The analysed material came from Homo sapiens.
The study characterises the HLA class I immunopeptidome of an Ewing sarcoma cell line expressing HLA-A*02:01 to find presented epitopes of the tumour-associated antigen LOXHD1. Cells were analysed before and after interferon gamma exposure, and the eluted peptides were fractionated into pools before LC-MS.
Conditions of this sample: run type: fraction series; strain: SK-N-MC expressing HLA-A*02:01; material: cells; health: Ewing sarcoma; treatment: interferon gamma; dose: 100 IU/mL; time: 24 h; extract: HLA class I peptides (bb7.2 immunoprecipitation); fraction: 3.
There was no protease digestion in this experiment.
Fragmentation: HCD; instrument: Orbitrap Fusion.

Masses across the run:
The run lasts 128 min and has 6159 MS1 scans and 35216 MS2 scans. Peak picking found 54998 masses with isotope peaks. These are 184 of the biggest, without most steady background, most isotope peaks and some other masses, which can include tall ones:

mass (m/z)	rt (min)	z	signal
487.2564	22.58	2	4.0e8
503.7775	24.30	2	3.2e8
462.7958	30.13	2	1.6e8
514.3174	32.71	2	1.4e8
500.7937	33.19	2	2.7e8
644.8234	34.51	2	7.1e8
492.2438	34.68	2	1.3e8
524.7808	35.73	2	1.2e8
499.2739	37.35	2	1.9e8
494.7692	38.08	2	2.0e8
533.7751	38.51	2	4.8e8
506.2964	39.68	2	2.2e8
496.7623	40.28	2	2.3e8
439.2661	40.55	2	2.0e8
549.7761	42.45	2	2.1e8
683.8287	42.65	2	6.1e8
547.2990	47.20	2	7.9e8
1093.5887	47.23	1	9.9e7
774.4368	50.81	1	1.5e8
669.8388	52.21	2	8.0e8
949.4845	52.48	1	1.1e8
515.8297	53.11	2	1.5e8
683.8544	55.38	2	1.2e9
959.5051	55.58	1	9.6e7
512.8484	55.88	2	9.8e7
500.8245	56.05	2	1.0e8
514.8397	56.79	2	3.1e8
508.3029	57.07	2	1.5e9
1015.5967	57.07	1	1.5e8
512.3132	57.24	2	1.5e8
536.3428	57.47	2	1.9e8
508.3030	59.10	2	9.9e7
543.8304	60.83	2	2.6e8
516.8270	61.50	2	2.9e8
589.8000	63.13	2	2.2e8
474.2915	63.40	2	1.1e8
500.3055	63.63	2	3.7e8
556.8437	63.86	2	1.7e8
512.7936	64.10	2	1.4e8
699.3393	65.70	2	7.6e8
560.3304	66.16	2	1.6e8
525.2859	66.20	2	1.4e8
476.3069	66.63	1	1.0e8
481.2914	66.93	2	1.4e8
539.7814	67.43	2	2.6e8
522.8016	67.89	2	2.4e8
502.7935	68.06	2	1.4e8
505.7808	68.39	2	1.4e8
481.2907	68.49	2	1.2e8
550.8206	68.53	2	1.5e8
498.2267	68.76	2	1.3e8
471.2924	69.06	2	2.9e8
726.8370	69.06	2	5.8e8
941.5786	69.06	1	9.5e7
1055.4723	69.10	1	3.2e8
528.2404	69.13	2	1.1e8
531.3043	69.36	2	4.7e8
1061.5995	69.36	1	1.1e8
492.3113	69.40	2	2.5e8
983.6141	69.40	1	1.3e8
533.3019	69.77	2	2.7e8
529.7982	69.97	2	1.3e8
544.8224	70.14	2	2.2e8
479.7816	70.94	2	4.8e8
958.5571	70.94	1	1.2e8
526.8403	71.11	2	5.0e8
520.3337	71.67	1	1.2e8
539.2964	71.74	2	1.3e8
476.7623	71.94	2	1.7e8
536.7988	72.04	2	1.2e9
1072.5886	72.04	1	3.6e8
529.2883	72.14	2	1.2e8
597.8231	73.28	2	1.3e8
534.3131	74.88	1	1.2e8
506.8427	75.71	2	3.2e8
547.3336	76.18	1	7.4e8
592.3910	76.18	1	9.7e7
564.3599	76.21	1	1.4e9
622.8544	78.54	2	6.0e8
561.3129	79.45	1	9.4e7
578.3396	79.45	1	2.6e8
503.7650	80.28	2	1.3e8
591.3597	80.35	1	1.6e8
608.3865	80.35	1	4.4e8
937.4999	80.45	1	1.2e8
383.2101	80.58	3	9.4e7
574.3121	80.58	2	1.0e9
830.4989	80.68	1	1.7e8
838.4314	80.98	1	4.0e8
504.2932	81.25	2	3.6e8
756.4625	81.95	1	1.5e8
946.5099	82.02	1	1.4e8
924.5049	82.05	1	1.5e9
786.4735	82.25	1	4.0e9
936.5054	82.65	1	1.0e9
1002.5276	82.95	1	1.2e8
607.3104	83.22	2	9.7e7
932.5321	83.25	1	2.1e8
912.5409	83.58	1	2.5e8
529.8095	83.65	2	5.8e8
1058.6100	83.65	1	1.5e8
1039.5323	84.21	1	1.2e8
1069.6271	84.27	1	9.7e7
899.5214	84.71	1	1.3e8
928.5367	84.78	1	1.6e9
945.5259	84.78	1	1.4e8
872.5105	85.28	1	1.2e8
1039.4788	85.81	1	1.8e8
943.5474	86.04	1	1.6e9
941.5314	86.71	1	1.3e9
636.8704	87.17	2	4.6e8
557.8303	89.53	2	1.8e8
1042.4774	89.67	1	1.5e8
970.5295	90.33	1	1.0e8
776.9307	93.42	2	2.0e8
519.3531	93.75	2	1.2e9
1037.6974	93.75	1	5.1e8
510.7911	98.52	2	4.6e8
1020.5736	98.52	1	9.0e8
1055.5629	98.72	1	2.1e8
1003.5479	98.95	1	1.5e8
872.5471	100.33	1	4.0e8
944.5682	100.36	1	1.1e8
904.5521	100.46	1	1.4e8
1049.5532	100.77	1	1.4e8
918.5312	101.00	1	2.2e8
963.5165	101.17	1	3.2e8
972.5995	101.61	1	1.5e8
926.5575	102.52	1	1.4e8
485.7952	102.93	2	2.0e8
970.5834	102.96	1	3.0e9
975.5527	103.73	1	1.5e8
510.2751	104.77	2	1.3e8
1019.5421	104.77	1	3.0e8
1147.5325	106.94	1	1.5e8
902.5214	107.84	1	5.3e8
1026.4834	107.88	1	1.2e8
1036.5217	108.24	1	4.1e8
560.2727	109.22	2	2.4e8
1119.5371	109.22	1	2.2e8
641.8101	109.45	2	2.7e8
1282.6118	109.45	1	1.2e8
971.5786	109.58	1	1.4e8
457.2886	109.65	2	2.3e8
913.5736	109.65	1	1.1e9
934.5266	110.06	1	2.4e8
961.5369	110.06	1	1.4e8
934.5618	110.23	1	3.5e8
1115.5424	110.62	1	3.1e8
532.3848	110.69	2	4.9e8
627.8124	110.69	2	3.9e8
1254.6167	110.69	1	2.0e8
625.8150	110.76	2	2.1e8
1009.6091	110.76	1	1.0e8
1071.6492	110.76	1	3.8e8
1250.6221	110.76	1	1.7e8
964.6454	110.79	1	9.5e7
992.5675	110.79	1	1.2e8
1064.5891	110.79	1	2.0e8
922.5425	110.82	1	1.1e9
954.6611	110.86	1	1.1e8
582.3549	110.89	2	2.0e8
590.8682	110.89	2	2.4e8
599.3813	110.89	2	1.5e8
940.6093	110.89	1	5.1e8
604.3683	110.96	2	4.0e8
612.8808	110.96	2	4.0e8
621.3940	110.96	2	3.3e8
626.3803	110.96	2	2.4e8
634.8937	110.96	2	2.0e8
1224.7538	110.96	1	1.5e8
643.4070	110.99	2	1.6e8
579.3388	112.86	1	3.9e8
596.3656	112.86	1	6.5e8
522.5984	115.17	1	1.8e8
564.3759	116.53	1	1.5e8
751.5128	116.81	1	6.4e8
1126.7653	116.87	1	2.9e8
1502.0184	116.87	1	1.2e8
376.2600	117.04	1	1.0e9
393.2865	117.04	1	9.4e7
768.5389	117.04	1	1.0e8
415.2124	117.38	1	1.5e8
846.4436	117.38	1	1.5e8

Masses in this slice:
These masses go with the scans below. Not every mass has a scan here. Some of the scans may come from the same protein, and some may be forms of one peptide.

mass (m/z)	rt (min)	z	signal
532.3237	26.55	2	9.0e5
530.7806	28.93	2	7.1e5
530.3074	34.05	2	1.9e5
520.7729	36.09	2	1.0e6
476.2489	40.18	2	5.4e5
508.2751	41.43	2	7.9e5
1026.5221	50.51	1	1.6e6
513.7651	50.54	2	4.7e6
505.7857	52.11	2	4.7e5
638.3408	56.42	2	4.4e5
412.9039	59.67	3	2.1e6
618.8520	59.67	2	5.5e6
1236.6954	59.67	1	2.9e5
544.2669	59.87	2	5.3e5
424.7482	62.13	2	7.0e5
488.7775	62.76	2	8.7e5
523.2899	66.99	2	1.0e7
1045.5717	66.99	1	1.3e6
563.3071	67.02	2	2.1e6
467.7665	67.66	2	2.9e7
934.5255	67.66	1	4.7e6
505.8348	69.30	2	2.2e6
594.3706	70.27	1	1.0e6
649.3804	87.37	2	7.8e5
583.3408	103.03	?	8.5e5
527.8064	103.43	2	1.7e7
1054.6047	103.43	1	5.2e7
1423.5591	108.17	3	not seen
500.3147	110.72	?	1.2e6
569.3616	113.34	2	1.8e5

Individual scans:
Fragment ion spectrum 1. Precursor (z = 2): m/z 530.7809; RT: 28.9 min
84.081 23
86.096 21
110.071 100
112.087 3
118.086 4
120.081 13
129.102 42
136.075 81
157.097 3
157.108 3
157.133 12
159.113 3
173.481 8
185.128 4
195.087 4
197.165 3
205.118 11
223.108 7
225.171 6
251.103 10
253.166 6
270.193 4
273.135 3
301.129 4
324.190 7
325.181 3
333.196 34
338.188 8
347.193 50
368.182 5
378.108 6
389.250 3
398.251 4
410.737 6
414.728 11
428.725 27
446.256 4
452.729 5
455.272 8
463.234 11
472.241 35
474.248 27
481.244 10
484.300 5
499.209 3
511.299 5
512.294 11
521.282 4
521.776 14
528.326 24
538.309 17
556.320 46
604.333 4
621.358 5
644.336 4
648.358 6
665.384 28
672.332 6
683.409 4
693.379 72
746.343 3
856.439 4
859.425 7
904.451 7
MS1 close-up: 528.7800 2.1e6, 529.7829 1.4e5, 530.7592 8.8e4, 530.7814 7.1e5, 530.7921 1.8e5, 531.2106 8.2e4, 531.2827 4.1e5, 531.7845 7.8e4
Proposed sequence: RLQGTHYSV (99%)
Annotated peaks:
ion	m/z
imm(L/I)	86.096
imm(H)	110.071
imm(R-NH3)	112.087
y(1)	118.086
imm(Y)	136.075
y(2)	205.118
YS-CO internal	223.108
YS internal	251.103
b(2)-NH3	253.166
b(2)	270.193
HY-CO internal	273.135
HY internal	301.129
b(6)-H2O^2	338.188
b(6)^2	347.193
y(3)	368.182
b(3)	398.251
b(7)^2	428.725
y(8)^2	452.729
b(4)	455.272
b(8)-H2O^2	463.234
b(8)^2	472.241
p-H2O^2	521.776
a(5)	528.326
b(5)-H2O	538.309
b(5)	556.320
a(6)	665.384
b(6)	693.379
b(7)	856.439
y(8)	904.451

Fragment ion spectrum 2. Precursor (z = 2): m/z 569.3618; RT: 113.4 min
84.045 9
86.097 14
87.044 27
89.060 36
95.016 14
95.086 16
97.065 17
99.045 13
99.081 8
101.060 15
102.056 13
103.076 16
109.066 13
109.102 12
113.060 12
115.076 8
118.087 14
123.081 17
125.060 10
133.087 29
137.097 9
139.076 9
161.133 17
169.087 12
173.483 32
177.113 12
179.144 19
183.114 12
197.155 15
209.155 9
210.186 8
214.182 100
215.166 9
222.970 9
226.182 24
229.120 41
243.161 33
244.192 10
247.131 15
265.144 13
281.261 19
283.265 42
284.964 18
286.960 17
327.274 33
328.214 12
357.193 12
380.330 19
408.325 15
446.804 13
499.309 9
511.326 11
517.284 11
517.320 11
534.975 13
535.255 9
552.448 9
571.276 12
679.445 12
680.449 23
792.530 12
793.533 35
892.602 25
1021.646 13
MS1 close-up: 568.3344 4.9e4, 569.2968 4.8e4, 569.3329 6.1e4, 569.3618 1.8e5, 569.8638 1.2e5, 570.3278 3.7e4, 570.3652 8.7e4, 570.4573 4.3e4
Proposed sequence: none found

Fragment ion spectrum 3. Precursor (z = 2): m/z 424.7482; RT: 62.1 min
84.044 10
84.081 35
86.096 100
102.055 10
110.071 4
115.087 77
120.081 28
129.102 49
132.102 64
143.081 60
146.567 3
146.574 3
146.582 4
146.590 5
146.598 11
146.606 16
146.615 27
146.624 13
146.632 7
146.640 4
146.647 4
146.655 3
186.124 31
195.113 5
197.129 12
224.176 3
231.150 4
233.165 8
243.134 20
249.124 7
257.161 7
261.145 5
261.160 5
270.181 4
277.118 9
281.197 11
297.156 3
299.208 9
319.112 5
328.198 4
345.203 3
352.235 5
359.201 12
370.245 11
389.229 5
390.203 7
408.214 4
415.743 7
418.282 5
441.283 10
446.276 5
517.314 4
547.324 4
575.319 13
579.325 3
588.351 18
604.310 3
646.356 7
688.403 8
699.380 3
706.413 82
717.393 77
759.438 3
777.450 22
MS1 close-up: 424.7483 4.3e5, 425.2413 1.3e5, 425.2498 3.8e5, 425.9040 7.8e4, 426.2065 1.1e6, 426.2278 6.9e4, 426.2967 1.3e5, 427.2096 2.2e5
Proposed sequence: AAGKIFEI (99%)
Annotated peaks:
ion	m/z
imm(E-H2O)	84.044
imm(K-NH3)	84.081
imm(L/I)	86.096
imm(E)	102.055
a(2)	115.087
imm(F)	120.081
y(1)	132.102
b(2)	143.081
GK internal	186.124
IF-CO internal	233.165
y(2)-H2O	243.134
FE-CO internal	249.124
AGK internal	257.161
y(2)	261.145
IF internal	261.160
FE internal	277.118
GKI internal	299.208
b(4)	328.198
b(7)^2	359.201
AGKI internal	370.245
y(7)^2	389.229
y(3)-H2O	390.203
y(3)	408.214
p-H2O^2	415.743
b(5)	441.283
GKIF internal	446.276
b(6)	588.351
y(6)-H2O	688.403
b(7)-H2O	699.380
y(6)	706.413
b(7)	717.393
y(7)-H2O	759.438
y(7)	777.450

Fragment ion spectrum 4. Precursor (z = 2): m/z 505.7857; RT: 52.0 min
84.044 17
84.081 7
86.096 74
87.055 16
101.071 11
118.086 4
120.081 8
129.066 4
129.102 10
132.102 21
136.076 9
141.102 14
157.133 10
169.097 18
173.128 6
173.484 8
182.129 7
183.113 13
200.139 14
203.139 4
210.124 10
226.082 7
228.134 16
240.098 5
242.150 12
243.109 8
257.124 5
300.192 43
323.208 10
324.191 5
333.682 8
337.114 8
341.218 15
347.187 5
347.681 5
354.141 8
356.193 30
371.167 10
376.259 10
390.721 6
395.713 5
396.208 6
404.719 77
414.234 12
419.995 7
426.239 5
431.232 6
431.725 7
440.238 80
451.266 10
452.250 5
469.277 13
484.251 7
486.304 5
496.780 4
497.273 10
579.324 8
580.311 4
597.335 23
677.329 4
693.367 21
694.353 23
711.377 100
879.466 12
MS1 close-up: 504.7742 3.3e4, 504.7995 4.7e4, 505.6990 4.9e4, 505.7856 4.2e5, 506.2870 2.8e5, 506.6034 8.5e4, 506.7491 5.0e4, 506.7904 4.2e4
Proposed sequence: QVIQQNPAL (99%)
Annotated peaks:
ion	m/z
imm(Q-NH3)	84.044
imm(L/I)	86.096
imm(N)	87.055
a(1)	101.071
y(1)	132.102
PA-CO internal	141.102
PA internal	169.097
a(2)	200.139
y(2)	203.139
b(2)-H2O	210.124
b(2)	228.134
IQ internal	242.150
QN internal	243.109
QQ internal	257.124
y(3)	300.192
b(3)-H2O	323.208
b(3)-NH3	324.191
b(3)	341.218
QQN internal	371.167
y(4)	414.234
b(4)-H2O	451.266
b(4)-NH3	452.250
b(4)	469.277
IQQN internal	484.251
p-H2O^2	496.780
p-NH3^2	497.273
b(5)-H2O	579.324
b(5)-NH3	580.311
b(5)	597.335
b(6)-H2O	693.367
b(6)-NH3	694.353
b(6)	711.377
b(8)	879.466

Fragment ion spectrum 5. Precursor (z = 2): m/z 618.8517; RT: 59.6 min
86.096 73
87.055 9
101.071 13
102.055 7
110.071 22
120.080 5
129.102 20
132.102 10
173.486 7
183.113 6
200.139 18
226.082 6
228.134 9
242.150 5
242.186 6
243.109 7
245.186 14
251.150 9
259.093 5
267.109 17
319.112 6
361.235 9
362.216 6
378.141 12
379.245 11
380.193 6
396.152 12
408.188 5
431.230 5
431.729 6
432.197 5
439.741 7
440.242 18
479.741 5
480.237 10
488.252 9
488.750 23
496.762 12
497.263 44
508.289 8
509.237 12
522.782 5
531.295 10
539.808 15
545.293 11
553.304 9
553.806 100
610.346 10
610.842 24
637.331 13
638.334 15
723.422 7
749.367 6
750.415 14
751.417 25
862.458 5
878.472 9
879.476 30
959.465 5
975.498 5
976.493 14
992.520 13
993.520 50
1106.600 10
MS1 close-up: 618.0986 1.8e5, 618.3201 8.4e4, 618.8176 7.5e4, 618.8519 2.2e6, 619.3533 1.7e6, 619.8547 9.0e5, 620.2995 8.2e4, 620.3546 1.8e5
Proposed sequence: KLHEEIQNLI (99%)
Annotated peaks:
ion	m/z
imm(L/I)	86.096
imm(N)	87.055
imm(Q)	101.071
imm(E)	102.055
imm(H)	110.071
y(1)	132.102
b(2)	242.186
y(2)	245.186
b(3)-H2O	361.235
b(3)-NH3	362.216
HEE-H2O internal	378.141
b(3)	379.245
LHE internal	380.193
HEE internal	396.152
b(7)-NH3^2	431.230
b(7)^2	439.741
b(8)-NH3^2	488.252
b(8)^2	496.762
b(4)	508.289
LHEE internal	509.237
b(9)^2	553.304
b(5)	637.331
b(6)	750.415
b(7)	878.472
b(8)-NH3	975.498
b(8)	992.520

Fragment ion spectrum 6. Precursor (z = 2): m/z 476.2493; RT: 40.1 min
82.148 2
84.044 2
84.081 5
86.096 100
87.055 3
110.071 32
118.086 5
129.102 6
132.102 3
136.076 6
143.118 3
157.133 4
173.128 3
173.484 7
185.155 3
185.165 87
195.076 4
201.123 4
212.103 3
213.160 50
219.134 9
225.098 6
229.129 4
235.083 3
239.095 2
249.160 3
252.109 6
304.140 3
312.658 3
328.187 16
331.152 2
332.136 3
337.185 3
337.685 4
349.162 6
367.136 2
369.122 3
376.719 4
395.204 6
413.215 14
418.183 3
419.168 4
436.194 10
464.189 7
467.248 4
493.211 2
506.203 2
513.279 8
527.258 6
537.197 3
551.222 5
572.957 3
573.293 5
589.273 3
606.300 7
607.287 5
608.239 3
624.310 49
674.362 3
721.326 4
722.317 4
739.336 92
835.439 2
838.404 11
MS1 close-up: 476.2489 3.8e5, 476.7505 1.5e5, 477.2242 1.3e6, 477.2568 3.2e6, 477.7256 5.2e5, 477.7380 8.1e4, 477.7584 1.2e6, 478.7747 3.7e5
Proposed sequence: LVDPNHSGL (98%)
Annotated peaks:
ion	m/z
imm(L/I)	86.096
imm(N)	87.055
imm(H)	110.071
y(1)	132.102
a(2)	185.165
PN internal	212.103
b(2)	213.160
HS internal	225.098
NH internal	252.109
y(6)^2	312.658
b(3)	328.187
PNH internal	349.162
y(4)-H2O	395.204
y(4)	413.215
PNHS internal	436.194
DPNH internal	464.189
p-H2O^2	467.248
y(5)	527.258
y(6)-H2O	606.300
y(6)-NH3	607.287
y(6)	624.310
y(7)-H2O	721.326
y(7)-NH3	722.317
y(7)	739.336
y(8)	838.404

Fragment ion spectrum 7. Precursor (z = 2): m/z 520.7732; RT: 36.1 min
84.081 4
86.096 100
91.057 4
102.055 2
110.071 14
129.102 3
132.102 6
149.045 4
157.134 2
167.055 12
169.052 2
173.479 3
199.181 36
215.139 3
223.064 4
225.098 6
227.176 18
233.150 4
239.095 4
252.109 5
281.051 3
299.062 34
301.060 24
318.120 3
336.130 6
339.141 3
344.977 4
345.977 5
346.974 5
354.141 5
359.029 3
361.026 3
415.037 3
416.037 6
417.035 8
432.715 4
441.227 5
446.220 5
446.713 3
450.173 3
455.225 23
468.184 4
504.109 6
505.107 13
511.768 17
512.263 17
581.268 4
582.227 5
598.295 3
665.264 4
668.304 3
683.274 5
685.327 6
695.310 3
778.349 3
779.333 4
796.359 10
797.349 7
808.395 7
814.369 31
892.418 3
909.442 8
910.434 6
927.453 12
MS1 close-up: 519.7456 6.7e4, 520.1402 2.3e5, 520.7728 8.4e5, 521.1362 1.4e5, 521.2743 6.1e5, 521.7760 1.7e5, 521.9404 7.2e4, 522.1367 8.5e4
Proposed sequence: ILESHNNTL (99%)
Annotated peaks:
ion	m/z
imm(L/I)	86.096
imm(E)	102.055
imm(H)	110.071
y(1)	132.102
a(2)	199.181
y(2)-H2O	215.139
SH internal	225.098
b(2)	227.176
y(2)	233.150
HN internal	252.109
ESH-H2O internal	336.130
SHN internal	339.141
ESH internal	354.141
b(8)-H2O^2	446.220
b(8)-NH3^2	446.713
b(8)^2	455.225
ESHN internal	468.184
p-H2O^2	511.768
p-NH3^2	512.263
y(5)-NH3	581.268
y(5)	598.295
y(6)-NH3	668.304
y(6)	685.327
y(7)-H2O	796.359
y(7)-NH3	797.349
b(7)	808.395
y(7)	814.369
b(8)-NH3	892.418
b(8)	909.442
y(8)-NH3	910.434
y(8)	927.453

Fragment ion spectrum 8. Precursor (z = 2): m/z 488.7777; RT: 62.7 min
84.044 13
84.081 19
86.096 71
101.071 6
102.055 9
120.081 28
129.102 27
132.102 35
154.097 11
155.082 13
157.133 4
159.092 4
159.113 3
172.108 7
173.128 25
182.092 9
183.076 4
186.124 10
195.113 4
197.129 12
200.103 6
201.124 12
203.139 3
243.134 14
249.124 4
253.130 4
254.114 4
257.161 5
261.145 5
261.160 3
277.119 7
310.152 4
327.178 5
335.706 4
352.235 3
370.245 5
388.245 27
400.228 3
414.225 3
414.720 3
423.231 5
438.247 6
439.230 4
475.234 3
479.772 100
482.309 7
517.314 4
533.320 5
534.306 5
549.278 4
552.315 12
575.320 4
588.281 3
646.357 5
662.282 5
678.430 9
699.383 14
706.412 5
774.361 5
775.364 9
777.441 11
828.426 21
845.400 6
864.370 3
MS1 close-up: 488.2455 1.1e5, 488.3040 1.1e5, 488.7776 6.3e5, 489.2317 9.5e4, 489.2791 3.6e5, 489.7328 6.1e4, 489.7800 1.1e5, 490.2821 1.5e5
Against scan 3, this peptide measures about 128.06 Da heavier. The peaks in common include that scan's y(1), y(2) and y(6). Moved by the same mass, divided by the ion's charge: scan 3's b(7)^2 to 423.231 (b(8)^2 here).
Proposed sequence: QAAGKIFEI (99%)
Annotated peaks:
ion	m/z
imm(E-H2O)	84.044
imm(K-NH3)	84.081
imm(L/I)	86.096
a(1)	101.071
imm(E)	102.055
imm(F)	120.081
y(1)	132.102
a(2)	172.108
b(2)-H2O	182.092
b(2)-NH3	183.076
GK internal	186.124
b(2)	200.103
y(2)-H2O	243.134
FE-CO internal	249.124
b(3)-H2O	253.130
b(3)-NH3	254.114
AGK internal	257.161
y(2)	261.145
IF internal	261.160
FE internal	277.119
b(4)-H2O	310.152
AGKI internal	370.245
b(8)-H2O^2	414.225
b(8)-NH3^2	414.720
b(8)^2	423.231
b(5)-H2O	438.247
b(5)-NH3	439.230
p-H2O^2	479.772
b(6)-NH3	552.315
b(7)-NH3	699.383
y(6)	706.412
b(8)-NH3	828.426

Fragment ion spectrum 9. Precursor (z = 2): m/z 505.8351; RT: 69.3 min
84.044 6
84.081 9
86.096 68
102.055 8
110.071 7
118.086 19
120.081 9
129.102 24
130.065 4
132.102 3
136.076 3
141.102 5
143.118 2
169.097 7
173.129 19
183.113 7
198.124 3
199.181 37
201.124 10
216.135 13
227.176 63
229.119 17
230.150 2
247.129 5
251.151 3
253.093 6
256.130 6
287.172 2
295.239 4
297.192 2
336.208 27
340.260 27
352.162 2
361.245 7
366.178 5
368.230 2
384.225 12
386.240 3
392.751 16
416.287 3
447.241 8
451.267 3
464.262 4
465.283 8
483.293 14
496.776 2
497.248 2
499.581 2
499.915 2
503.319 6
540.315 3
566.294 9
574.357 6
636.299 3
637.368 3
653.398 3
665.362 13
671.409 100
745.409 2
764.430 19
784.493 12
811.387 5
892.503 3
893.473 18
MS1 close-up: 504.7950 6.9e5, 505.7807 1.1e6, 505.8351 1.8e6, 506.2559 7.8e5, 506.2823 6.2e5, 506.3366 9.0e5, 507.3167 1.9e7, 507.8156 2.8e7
Proposed sequence: ILIPASKVGL (99%)
Annotated peaks:
ion	m/z
imm(K-NH3)	84.081
imm(L/I)	86.096
y(1)	132.102
PA-CO internal	141.102
PA internal	169.097
SK-H2O internal	198.124
a(2)	199.181
SK internal	216.135
b(2)	227.176
PAS internal	256.130
ASK internal	287.172
y(7)^2	336.208
b(3)	340.260
PASK internal	384.225
ASKV internal	386.240
y(8)^2	392.751
y(4)	416.287
PASKV internal	483.293
y(5)	503.319
PASKVG internal	540.315
y(6)	574.357
y(7)-H2O	653.398
y(7)	671.409
y(8)	784.493
Apparently also in the isolation window: SILHDVVEV [z=2] - y(1) 118.086, b(2) 201.124, y(2) 247.129, b(4) 451.267, b(5) 566.294, b(6) 665.362, b(7) 764.430, b(8) 893.473

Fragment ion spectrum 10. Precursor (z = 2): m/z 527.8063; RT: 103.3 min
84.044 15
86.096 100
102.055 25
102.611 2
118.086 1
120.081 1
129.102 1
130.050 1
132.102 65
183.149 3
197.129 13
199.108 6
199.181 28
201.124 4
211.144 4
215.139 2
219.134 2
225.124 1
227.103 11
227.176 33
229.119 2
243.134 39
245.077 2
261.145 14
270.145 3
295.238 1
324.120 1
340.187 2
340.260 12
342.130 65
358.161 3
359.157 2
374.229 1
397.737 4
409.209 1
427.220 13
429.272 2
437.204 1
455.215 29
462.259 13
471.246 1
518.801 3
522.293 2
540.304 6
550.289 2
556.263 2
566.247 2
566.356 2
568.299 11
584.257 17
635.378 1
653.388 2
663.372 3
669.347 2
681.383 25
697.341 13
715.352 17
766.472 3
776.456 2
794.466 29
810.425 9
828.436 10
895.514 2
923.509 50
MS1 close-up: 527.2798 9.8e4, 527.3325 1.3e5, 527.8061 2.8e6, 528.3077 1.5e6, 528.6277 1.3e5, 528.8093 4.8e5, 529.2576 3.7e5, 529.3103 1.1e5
Proposed sequence: IILPEDIEL (99%)
Annotated peaks:
ion	m/z
imm(E-H2O)	84.044
imm(L/I)	86.096
imm(E)	102.055
y(1)	132.102
LP-CO internal	183.149
PE-CO internal	199.108
a(2)	199.181
DI-CO internal	201.124
LP internal	211.144
PE internal	227.103
b(2)	227.176
DI internal	229.119
y(2)-H2O	243.134
ED internal	245.077
y(2)	261.145
PED-H2O internal	324.120
LPE internal	340.187
b(3)	340.260
PED internal	342.130
EDI internal	358.161
y(3)	374.229
LPED internal	455.215
y(4)-H2O	471.246
p-H2O^2	518.801
b(5)	566.356
PEDIE internal	584.257
a(6)	653.388
b(6)-H2O	663.372
b(6)	681.383
y(6)-H2O	697.341
y(6)	715.352
a(7)	766.472
b(7)-H2O	776.456
b(7)	794.466
y(7)-H2O	810.425
y(7)	828.436
a(8)	895.514
b(8)	923.509

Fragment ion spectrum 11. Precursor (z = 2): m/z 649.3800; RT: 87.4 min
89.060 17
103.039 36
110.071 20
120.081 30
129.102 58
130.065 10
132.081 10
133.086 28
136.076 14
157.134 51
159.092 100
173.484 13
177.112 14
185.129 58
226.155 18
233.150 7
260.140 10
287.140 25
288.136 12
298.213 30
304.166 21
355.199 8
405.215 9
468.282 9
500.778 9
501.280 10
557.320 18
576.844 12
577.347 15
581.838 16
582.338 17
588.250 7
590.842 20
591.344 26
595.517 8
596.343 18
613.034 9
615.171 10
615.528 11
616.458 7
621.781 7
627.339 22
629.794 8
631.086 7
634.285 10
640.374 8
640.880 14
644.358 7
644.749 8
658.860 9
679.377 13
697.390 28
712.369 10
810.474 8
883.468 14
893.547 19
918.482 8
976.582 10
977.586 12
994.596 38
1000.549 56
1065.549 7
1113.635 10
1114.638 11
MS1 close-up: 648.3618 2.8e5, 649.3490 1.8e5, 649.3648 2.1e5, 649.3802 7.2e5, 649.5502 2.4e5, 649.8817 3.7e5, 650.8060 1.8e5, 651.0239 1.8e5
Proposed sequence: AILPKELQTWV (99%)
Annotated peaks:
ion	m/z
a(2)	157.134
imm(W)	159.092
b(2)	185.129
PK internal	226.155
TW-CO internal	260.140
TW internal	288.136
b(3)	298.213
y(2)	304.166
PKE internal	355.199
y(3)	405.215
LPKE internal	468.282
y(8)^2	500.778
y(8)^2 iso1	501.280
y(9)^2	557.320
b(10)-H2O^2	581.838
b(10)-H2O^2 iso1	582.338
b(10)^2	590.842
b(10)^2 iso1	591.344
PKELQ internal	596.343
p-H2O^2	640.374
PKELQT internal	697.390
b(8)	893.547
b(9)-H2O	976.582
b(9)-H2O iso1	977.586
b(9)	994.596
y(8)	1000.549
y(9)	1113.635
y(9) iso1	1114.638

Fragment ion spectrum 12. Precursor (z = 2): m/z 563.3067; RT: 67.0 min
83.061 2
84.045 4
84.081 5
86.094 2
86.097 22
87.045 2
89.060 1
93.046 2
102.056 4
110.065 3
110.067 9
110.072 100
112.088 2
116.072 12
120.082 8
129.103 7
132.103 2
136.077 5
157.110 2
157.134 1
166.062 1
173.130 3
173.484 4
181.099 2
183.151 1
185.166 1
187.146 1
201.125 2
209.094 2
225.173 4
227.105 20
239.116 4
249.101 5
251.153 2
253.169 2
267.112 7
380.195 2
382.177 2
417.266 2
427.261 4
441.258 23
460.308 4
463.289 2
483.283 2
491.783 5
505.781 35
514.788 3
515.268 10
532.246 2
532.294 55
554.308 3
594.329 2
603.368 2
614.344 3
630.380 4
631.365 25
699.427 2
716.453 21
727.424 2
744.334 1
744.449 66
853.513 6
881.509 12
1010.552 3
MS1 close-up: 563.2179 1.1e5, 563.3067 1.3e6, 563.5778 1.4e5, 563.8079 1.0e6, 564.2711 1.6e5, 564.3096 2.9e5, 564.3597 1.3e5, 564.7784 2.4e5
Proposed sequence: RLFDVLHEP (99%)
Annotated peaks:
ion	m/z
imm(E-H2O)	84.045
imm(L/I)	86.097
imm(E)	102.056
imm(H)	110.072
imm(R-NH3)	112.088
y(1)	116.072
imm(F)	120.082
y(2)-H2O	227.105
HE-CO internal	239.116
HE-H2O internal	249.101
LH internal	251.153
b(2)-NH3	253.169
HE internal	267.112
LHE internal	380.195
y(3)	382.177
b(3)	417.266
b(7)^2	441.258
b(8)^2	505.781
b(4)-NH3	515.268
b(4)	532.294
p-H2O^2	554.308
y(5)	594.329
a(5)	603.368
b(5)	631.365
a(6)	716.453
b(6)-NH3	727.424
b(6)	744.449
a(7)	853.513
b(7)	881.509
b(8)	1010.552

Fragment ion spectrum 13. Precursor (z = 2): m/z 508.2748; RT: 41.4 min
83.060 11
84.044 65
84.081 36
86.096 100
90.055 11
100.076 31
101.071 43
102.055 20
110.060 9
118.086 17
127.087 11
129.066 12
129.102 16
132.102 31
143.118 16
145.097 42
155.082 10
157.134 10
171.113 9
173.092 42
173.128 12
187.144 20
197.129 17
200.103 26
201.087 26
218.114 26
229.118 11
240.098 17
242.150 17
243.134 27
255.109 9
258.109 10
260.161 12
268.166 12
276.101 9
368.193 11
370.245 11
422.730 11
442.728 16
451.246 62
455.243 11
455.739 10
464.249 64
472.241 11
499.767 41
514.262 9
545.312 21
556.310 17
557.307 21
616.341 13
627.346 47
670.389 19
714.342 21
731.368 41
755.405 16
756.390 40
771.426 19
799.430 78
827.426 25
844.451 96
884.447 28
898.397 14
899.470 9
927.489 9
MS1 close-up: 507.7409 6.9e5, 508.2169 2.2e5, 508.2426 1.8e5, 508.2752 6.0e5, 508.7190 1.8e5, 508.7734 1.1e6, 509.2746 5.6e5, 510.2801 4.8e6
Proposed sequence: KLQDAAEQL (98%)
Annotated peaks:
ion	m/z
imm(E-H2O)	84.044
imm(K-NH3)	84.081
imm(L/I)	86.096
imm(Q)	101.071
imm(E)	102.055
y(1)	132.102
y(2)-H2O	242.150
y(2)-NH3	243.134
DAA internal	258.109
y(2)	260.161
b(3)	370.245
b(8)^2	442.728
p-NH3^2	499.767
b(5)	556.310
b(6)	627.346
b(7)	756.390
b(8)	884.447
Apparently also in the isolation window: ATLDRLEQA [z=2] - y(1) 90.055, b(2) 173.092, y(2) 218.114, b(5) 557.307, y(5) 616.341, b(6) 670.389, y(6) 731.368, b(7) 799.430, y(7) 844.451, b(8) 927.489

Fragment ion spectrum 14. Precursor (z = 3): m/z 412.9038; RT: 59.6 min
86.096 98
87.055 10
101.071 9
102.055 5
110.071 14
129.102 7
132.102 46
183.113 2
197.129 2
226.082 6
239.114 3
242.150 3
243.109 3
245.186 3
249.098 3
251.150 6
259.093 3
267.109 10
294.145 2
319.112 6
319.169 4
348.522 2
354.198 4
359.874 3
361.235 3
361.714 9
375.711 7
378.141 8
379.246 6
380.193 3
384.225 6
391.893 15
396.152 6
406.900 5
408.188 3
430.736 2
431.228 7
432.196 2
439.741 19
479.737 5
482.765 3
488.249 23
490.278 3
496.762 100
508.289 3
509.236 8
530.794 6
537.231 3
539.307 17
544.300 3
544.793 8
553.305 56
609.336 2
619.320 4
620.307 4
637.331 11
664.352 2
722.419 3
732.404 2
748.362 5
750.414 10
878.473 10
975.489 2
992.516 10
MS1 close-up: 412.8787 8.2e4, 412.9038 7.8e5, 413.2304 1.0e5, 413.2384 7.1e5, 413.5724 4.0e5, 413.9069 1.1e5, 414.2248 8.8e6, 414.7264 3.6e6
Same neutral mass as scan 5, in a different charge state and at about the same time. Shared peaks include scan 5's b(6), b(7), b(7)^2, b(8), b(8)^2, b(9)^2, y(1) and y(2).
Proposed sequence: KLHEEIQNLI (99%)
Annotated peaks:
ion	m/z
imm(L/I)	86.096
imm(N)	87.055
imm(Q)	101.071
imm(E)	102.055
imm(H)	110.071
y(1)	132.102
HE-CO internal	239.114
IQ internal	242.150
QN internal	243.109
y(2)	245.186
HE-H2O internal	249.098
LH internal	251.150
EE internal	259.093
HE internal	267.109
b(5)^2	319.169
b(3)-H2O	361.235
b(6)^2	375.711
HEE-H2O internal	378.141
b(3)	379.246
LHE internal	380.193
HEE internal	396.152
p-H2O^3	406.900
b(7)-H2O^2	430.736
b(7)-NH3^2	431.228
b(7)^2	439.741
b(8)-NH3^2	488.249
b(4)-H2O	490.278
b(8)^2	496.762
b(4)	508.289
LHEE internal	509.236
b(9)-H2O^2	544.300
b(9)-NH3^2	544.793
b(9)^2	553.305
a(5)	609.336
b(5)-H2O	619.320
b(5)-NH3	620.307
b(5)	637.331
a(6)	722.419
b(6)-H2O	732.404
b(6)	750.414
b(7)	878.473
b(8)-NH3	975.489
b(8)	992.516

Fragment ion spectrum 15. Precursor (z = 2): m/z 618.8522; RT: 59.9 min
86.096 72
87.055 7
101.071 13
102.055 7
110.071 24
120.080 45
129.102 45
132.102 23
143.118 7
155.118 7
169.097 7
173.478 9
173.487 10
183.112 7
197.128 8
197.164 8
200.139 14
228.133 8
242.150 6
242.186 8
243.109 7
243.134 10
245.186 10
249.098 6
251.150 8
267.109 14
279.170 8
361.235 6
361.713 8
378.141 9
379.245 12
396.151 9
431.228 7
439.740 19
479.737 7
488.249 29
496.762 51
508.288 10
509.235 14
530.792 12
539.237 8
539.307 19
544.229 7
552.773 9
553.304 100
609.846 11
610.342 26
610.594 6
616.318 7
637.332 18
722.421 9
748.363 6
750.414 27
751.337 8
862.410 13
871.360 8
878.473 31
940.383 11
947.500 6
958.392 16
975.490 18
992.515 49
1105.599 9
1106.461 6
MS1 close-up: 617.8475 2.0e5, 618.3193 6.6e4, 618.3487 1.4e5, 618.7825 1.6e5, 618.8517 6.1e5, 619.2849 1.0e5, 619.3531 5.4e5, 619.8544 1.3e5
The same neutral mass as scan 14, in a different charge state and at about the same time. Recurring here: scan 14's b(6), b(7), b(7)^2, b(8), b(8)^2, b(9)^2, y(1) and y(2).
Proposed sequence: KLHEEIQNLI (99%)
Annotated peaks:
ion	m/z
imm(L/I)	86.096
imm(N)	87.055
imm(Q)	101.071
imm(E)	102.055
imm(H)	110.071
y(1)	132.102
NL-CO internal	200.139
NL internal	228.133
IQ internal	242.150
b(2)	242.186
QN internal	243.109
EI internal	243.134
y(2)	245.186
HE-H2O internal	249.098
LH internal	251.150
HE internal	267.109
b(3)-H2O	361.235
HEE-H2O internal	378.141
b(3)	379.245
HEE internal	396.151
b(7)-NH3^2	431.228
b(7)^2	439.740
b(8)-NH3^2	488.249
b(8)^2	496.762
b(4)	508.288
LHEE internal	509.235
b(9)^2	553.304
p-H2O^2	609.846
p-NH3^2	610.342
b(5)	637.332
a(6)	722.421
b(6)	750.414
b(7)	878.473
b(8)-NH3	975.490
b(8)	992.515
b(9)	1105.599

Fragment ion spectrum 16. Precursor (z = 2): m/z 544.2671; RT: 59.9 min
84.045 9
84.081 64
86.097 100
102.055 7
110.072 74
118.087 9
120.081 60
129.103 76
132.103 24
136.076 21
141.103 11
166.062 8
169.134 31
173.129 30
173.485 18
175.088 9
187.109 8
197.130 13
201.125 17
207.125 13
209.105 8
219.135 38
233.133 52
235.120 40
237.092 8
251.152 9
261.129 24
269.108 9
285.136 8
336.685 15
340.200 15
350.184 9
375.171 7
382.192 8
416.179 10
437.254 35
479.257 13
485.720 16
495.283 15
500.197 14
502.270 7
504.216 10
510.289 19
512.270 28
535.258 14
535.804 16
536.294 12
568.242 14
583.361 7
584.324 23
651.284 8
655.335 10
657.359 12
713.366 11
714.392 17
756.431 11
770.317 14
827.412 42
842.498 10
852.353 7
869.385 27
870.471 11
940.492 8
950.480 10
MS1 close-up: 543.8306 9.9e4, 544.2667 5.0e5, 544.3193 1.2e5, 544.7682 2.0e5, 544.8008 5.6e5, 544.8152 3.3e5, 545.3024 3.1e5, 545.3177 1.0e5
Proposed sequence: M[Oxidation]LNEFPHAI (99%)
Annotated peaks:
ion	m/z
imm(E-H2O)	84.045
imm(L/I)	86.097
imm(E)	102.055
imm(H)	110.072
imm(F)	120.081
y(1)	132.103
b(2)-CH4SO	197.130
a(2)	233.133
b(2)	261.129
y(3)	340.200
b(3)	375.171
FPH internal	382.192
y(4)	437.254
b(4)	504.216
p-CH4SO^2	512.270
p-H2O^2	535.258
y(5)	584.324
b(5)	651.284
y(6)	713.366
y(7)	827.412
y(8)	940.492
Apparently also in the isolation window: KLMHFVNSL [z=2] - y(2) 219.135, b(4) 510.289, b(5) 657.359, b(6) 756.431, b(7) 870.471

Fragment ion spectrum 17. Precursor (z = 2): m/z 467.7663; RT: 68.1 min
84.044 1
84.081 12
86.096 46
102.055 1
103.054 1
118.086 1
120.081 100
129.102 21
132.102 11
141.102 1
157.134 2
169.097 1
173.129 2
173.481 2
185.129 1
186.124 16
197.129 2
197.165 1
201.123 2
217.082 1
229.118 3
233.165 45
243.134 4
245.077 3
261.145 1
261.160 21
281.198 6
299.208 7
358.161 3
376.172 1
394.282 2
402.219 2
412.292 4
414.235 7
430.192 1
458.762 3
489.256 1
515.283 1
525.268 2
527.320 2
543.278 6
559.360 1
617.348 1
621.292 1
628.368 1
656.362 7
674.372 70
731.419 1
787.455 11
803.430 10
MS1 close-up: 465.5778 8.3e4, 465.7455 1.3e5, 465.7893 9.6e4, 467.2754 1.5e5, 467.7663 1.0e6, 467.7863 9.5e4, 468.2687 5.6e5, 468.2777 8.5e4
Proposed sequence: FLGKIDEL (99%)
Annotated peaks:
ion	m/z
imm(E-H2O)	84.044
imm(K-NH3)	84.081
imm(L/I)	86.096
imm(E)	102.055
imm(F)	120.081
y(1)	132.102
GK internal	186.124
ID-CO internal	201.123
DE-CO internal	217.082
ID internal	229.118
a(2)	233.165
y(2)-H2O	243.134
DE internal	245.077
y(2)	261.145
b(2)	261.160
LGK internal	299.208
y(3)-H2O	358.161
y(3)	376.172
b(7)^2	402.219
LGKI internal	412.292
GKID internal	414.235
p-H2O^2	458.762
y(4)	489.256
b(5)	559.360
y(5)	617.348
y(6)-H2O	656.362
y(6)	674.372
y(7)	787.455
b(7)	803.430

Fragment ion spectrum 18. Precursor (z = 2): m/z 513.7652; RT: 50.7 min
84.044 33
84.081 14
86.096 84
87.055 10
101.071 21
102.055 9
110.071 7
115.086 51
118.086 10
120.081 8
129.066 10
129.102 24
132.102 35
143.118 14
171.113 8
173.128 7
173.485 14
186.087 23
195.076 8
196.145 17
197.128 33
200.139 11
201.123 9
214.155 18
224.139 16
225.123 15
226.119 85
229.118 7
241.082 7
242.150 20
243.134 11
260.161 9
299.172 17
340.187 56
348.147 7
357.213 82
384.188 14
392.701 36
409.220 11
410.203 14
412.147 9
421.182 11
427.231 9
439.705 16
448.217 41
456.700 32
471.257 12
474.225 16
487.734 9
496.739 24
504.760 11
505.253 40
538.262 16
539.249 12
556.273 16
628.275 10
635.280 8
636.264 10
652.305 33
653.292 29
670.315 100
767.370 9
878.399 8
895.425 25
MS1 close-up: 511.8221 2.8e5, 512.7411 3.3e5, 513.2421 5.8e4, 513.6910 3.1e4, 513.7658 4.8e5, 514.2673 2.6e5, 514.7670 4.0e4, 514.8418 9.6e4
Proposed sequence: QLGQENPQL (99%)
Annotated peaks:
ion	m/z
imm(E-H2O)	84.044
imm(L/I)	86.096
imm(N)	87.055
a(1)	101.071
imm(E)	102.055
y(1)	132.102
LG-CO internal	143.118
LG internal	171.113
GQ internal	186.087
a(2)	214.155
b(2)-H2O	224.139
b(2)-NH3	225.123
PQ internal	226.119
b(2)	242.150
y(2)-NH3	243.134
y(2)	260.161
b(3)	299.172
y(3)-NH3	340.187
y(3)	357.213
b(4)-H2O	409.220
b(4)-NH3	410.203
b(4)	427.231
y(4)	471.257
p-H2O^2	504.760
p-NH3^2	505.253
b(5)-H2O	538.262
b(5)-NH3	539.249
b(5)	556.273
b(6)-H2O	652.305
b(6)-NH3	653.292
b(6)	670.315
b(7)	767.370
b(8)-NH3	878.399
b(8)	895.425

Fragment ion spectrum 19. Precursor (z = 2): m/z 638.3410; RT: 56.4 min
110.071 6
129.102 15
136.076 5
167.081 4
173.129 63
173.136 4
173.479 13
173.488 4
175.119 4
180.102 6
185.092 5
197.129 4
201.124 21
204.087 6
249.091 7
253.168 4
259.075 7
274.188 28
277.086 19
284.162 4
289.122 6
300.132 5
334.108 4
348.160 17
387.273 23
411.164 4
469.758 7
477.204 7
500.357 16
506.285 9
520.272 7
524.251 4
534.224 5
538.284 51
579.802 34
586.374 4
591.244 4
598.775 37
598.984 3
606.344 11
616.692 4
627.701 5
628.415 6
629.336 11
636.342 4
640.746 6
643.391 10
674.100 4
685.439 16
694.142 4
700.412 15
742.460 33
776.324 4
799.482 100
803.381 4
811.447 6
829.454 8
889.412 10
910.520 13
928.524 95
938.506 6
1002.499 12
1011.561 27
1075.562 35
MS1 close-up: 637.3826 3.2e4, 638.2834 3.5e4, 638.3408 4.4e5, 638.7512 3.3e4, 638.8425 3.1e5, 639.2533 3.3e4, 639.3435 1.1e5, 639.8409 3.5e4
Proposed sequence: SIM[Oxidation]EGGGQILRV (99%)
Annotated peaks:
ion	m/z
a(2)	173.129
b(2)	201.124
M[Oxidation]E-CO internal	249.091
M[Oxidation]E-H2O internal	259.075
y(2)	274.188
M[Oxidation]E internal	277.086
b(3)-CH4SO	284.162
GGGQ internal	300.132
M[Oxidation]EG internal	334.108
b(3)	348.160
y(3)	387.273
b(4)	477.204
y(4)	500.357
y(10)-CH4SO^2	506.285
b(5)	534.224
y(10)^2	538.284
b(11)^2	579.802
b(6)	591.244
p-CH4SO^2	606.344
y(5)	628.415
p-H2O^2	629.336
y(6)	685.439
y(7)	742.460
b(8)	776.324
y(8)	799.482
b(9)	889.412
y(9)-H2O	910.520
y(9)	928.524
b(10)	1002.499
y(10)-CH4SO	1011.561
y(10)	1075.562

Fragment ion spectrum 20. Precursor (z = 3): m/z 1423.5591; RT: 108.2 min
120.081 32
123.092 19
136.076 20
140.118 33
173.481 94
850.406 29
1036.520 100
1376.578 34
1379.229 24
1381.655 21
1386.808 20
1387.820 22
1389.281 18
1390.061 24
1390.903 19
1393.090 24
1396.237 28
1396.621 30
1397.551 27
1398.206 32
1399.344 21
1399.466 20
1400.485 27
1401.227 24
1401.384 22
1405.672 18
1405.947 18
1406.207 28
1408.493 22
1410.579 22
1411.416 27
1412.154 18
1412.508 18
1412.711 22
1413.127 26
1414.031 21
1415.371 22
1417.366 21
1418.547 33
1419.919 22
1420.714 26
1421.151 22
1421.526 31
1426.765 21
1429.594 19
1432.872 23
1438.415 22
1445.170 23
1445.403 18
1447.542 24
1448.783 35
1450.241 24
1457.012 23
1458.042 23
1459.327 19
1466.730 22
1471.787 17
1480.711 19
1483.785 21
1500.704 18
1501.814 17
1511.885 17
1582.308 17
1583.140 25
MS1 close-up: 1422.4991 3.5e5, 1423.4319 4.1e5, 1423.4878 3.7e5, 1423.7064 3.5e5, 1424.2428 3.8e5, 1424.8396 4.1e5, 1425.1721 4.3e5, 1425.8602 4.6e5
Proposed sequence: not identified

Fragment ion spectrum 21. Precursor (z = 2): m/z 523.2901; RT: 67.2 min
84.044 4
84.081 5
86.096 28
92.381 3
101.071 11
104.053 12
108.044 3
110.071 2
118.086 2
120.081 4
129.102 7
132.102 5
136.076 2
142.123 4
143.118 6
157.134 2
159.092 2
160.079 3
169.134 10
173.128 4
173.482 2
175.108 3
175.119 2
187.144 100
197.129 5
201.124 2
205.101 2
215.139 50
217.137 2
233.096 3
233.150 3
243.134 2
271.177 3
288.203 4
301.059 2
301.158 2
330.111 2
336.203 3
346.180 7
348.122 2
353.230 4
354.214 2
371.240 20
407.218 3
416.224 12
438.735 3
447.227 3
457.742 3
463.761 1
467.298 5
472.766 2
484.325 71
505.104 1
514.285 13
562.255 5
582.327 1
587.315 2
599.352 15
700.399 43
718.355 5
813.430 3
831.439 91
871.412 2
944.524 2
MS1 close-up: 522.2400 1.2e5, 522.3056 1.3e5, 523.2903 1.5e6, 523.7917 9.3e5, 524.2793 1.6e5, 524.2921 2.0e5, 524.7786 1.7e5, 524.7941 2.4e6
Proposed sequence: TLMTDPVRL (99%)
Annotated peaks:
ion	m/z
imm(L/I)	86.096
imm(M)	104.053
y(1)	132.102
a(2)	187.144
b(2)-H2O	197.129
MT-CO internal	205.101
b(2)	215.139
MT internal	233.096
y(2)-NH3	271.177
y(2)	288.203
MTD-H2O internal	330.111
b(3)	346.180
MTD internal	348.122
PVR internal	353.230
y(7)-H2O^2	407.218
y(7)^2	416.224
b(4)	447.227
b(8)^2	457.742
y(8)-H2O^2	463.761
y(4)-NH3	467.298
y(8)^2	472.766
y(4)	484.325
p-H2O^2	514.285
b(5)	562.255
y(5)-NH3	582.327
y(5)	599.352
y(6)	700.399
y(7)-H2O	813.430
y(7)	831.439
y(8)	944.524

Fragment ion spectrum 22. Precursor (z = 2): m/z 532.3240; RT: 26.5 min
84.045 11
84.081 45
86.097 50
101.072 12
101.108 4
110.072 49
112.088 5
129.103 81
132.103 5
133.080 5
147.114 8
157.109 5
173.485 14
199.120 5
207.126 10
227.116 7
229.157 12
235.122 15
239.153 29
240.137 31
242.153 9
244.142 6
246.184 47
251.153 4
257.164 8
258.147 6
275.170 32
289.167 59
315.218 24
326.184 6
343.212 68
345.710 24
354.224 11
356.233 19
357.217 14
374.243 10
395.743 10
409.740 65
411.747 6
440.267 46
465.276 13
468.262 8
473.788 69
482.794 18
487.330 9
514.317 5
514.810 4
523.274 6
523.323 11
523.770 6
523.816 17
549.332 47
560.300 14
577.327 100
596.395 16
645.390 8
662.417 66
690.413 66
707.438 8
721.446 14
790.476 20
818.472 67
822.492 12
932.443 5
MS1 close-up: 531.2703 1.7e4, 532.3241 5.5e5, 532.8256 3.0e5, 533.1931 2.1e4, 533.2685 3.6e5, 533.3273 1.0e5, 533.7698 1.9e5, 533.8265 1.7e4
Proposed sequence: RSVPHLQKV (99%)
Annotated peaks:
ion	m/z
imm(Q-NH3)	84.045
imm(K-NH3)	84.081
imm(L/I)	86.097
imm(Q)	101.072
imm(K)	101.108
imm(H)	110.072
imm(R-NH3)	112.088
PH-CO internal	207.126
b(2)-NH3	227.116
y(2)-NH3	229.157
PH internal	235.122
LQ internal	242.153
b(2)	244.142
y(2)	246.184
HL internal	251.153
QK internal	257.164
b(5)^2	289.167
a(3)	315.218
b(3)-NH3	326.184
b(3)	343.212
b(6)^2	345.710
y(3)-H2O	356.233
y(3)-NH3	357.217
y(3)	374.243
b(7)^2	409.740
b(4)	440.267
b(8)-NH3^2	465.276
b(8)^2	473.788
y(4)	487.330
p-H2O^2	523.323
p-NH3^2	523.816
a(5)	549.332
b(5)-NH3	560.300
b(5)	577.327
a(6)	662.417
b(6)	690.413
y(6)	721.446
a(7)	790.476
b(7)	818.472

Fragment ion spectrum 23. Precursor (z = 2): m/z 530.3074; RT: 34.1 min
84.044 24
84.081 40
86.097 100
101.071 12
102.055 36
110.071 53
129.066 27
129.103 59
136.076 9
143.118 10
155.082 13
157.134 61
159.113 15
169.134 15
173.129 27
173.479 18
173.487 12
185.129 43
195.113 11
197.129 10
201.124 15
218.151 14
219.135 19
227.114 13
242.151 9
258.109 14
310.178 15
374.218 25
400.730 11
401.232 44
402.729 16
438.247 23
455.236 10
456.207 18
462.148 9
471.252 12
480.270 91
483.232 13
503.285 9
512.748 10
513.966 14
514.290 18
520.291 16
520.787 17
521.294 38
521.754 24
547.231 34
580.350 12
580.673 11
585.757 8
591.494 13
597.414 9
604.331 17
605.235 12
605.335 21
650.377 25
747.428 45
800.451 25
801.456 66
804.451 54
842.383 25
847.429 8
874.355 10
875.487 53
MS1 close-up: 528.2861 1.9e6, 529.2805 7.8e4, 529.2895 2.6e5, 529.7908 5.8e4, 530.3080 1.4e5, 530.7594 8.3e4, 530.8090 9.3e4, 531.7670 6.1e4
Proposed sequence: ALAGPGIPRHA (99%)
Annotated peaks:
ion	m/z
imm(L/I)	86.097
AG-CO internal	101.071
imm(H)	110.071
AG internal	129.066
GP internal	155.082
a(2)	157.134
b(2)	185.129
y(2)	227.114
LAG internal	242.151
y(7)^2	374.218
y(8)^2	402.729
y(9)^2	438.247
y(4)	480.270
b(7)	580.350
y(6)	650.377
y(7)	747.428
y(8)	804.451
y(9)	875.487

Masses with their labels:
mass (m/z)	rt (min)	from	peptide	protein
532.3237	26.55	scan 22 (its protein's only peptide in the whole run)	RSVPHLQKV	ANXA2 (or a close relative) (rests on one peptide)
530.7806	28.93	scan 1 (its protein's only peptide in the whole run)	RLQGTHYSV	MAP2K1 (or a close relative) (rests on one peptide)
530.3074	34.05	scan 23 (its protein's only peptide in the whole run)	ALAGPGIPRHA	TLE3 (rests on one peptide)
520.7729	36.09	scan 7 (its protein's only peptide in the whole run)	ILESHNNTL	SP100 (rests on one peptide)
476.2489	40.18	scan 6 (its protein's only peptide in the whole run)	LVDPNHSGL	ACTN4 (rests on one peptide)
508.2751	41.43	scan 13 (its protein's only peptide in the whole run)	KLQDAAEQL	FNBP4 (rests on one peptide)
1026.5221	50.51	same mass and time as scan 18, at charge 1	QLGQENPQL	RAD23A
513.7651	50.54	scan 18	QLGQENPQL	RAD23A
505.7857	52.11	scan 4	QVIQQNPAL	RAD23A
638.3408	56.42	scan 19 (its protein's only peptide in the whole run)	SIM[Oxidation]EGGGQILRV	RTCA (rests on one peptide)
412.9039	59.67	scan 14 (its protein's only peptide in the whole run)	KLHEEIQNLI	TERF1 (rests on one peptide)
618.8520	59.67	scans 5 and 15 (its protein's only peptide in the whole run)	KLHEEIQNLI	TERF1 (rests on one peptide)
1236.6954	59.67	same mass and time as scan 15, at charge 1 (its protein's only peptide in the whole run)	KLHEEIQNLI	TERF1 (rests on one peptide)
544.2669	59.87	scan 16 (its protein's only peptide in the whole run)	M[Oxidation]LNEFPHAI	DOCK4 (rests on one peptide)
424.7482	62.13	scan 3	AAGKIFEI	NAF1
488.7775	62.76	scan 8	QAAGKIFEI	NAF1
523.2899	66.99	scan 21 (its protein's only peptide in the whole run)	TLMTDPVRL	UBE4B (rests on one peptide)
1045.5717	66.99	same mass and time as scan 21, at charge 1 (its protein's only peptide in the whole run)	TLMTDPVRL	UBE4B (rests on one peptide)
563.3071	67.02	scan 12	RLFDVLHEP	ERCC1
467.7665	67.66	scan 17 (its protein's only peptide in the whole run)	FLGKIDEL	SRSF11 (rests on one peptide)
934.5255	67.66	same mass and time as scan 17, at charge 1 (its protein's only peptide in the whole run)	FLGKIDEL	SRSF11 (rests on one peptide)
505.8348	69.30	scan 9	ILIPASKVGL	FUBP3
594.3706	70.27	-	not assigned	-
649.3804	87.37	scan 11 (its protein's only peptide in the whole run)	AILPKELQTWV	ZNF24 (rests on one peptide)
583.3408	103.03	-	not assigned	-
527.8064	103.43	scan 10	IILPEDIEL	NAF1
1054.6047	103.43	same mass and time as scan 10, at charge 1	IILPEDIEL	NAF1
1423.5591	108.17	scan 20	not assigned	-
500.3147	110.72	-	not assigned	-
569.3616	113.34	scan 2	not assigned	-

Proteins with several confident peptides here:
- Scans 3, 8 and 10: 3 peptides of H/ACA ribonucleoprotein complex non-core subunit NAF1 (NAF1, Q96HR8). These scans cover residues 190-198 and 235-243 of its 494 residues.
- Scans 4 and 18: 2 peptides of UV excision repair protein RAD23 homolog A (RAD23A, P54725). These scans cover residues 246-254 and 261-269 of its 363 residues.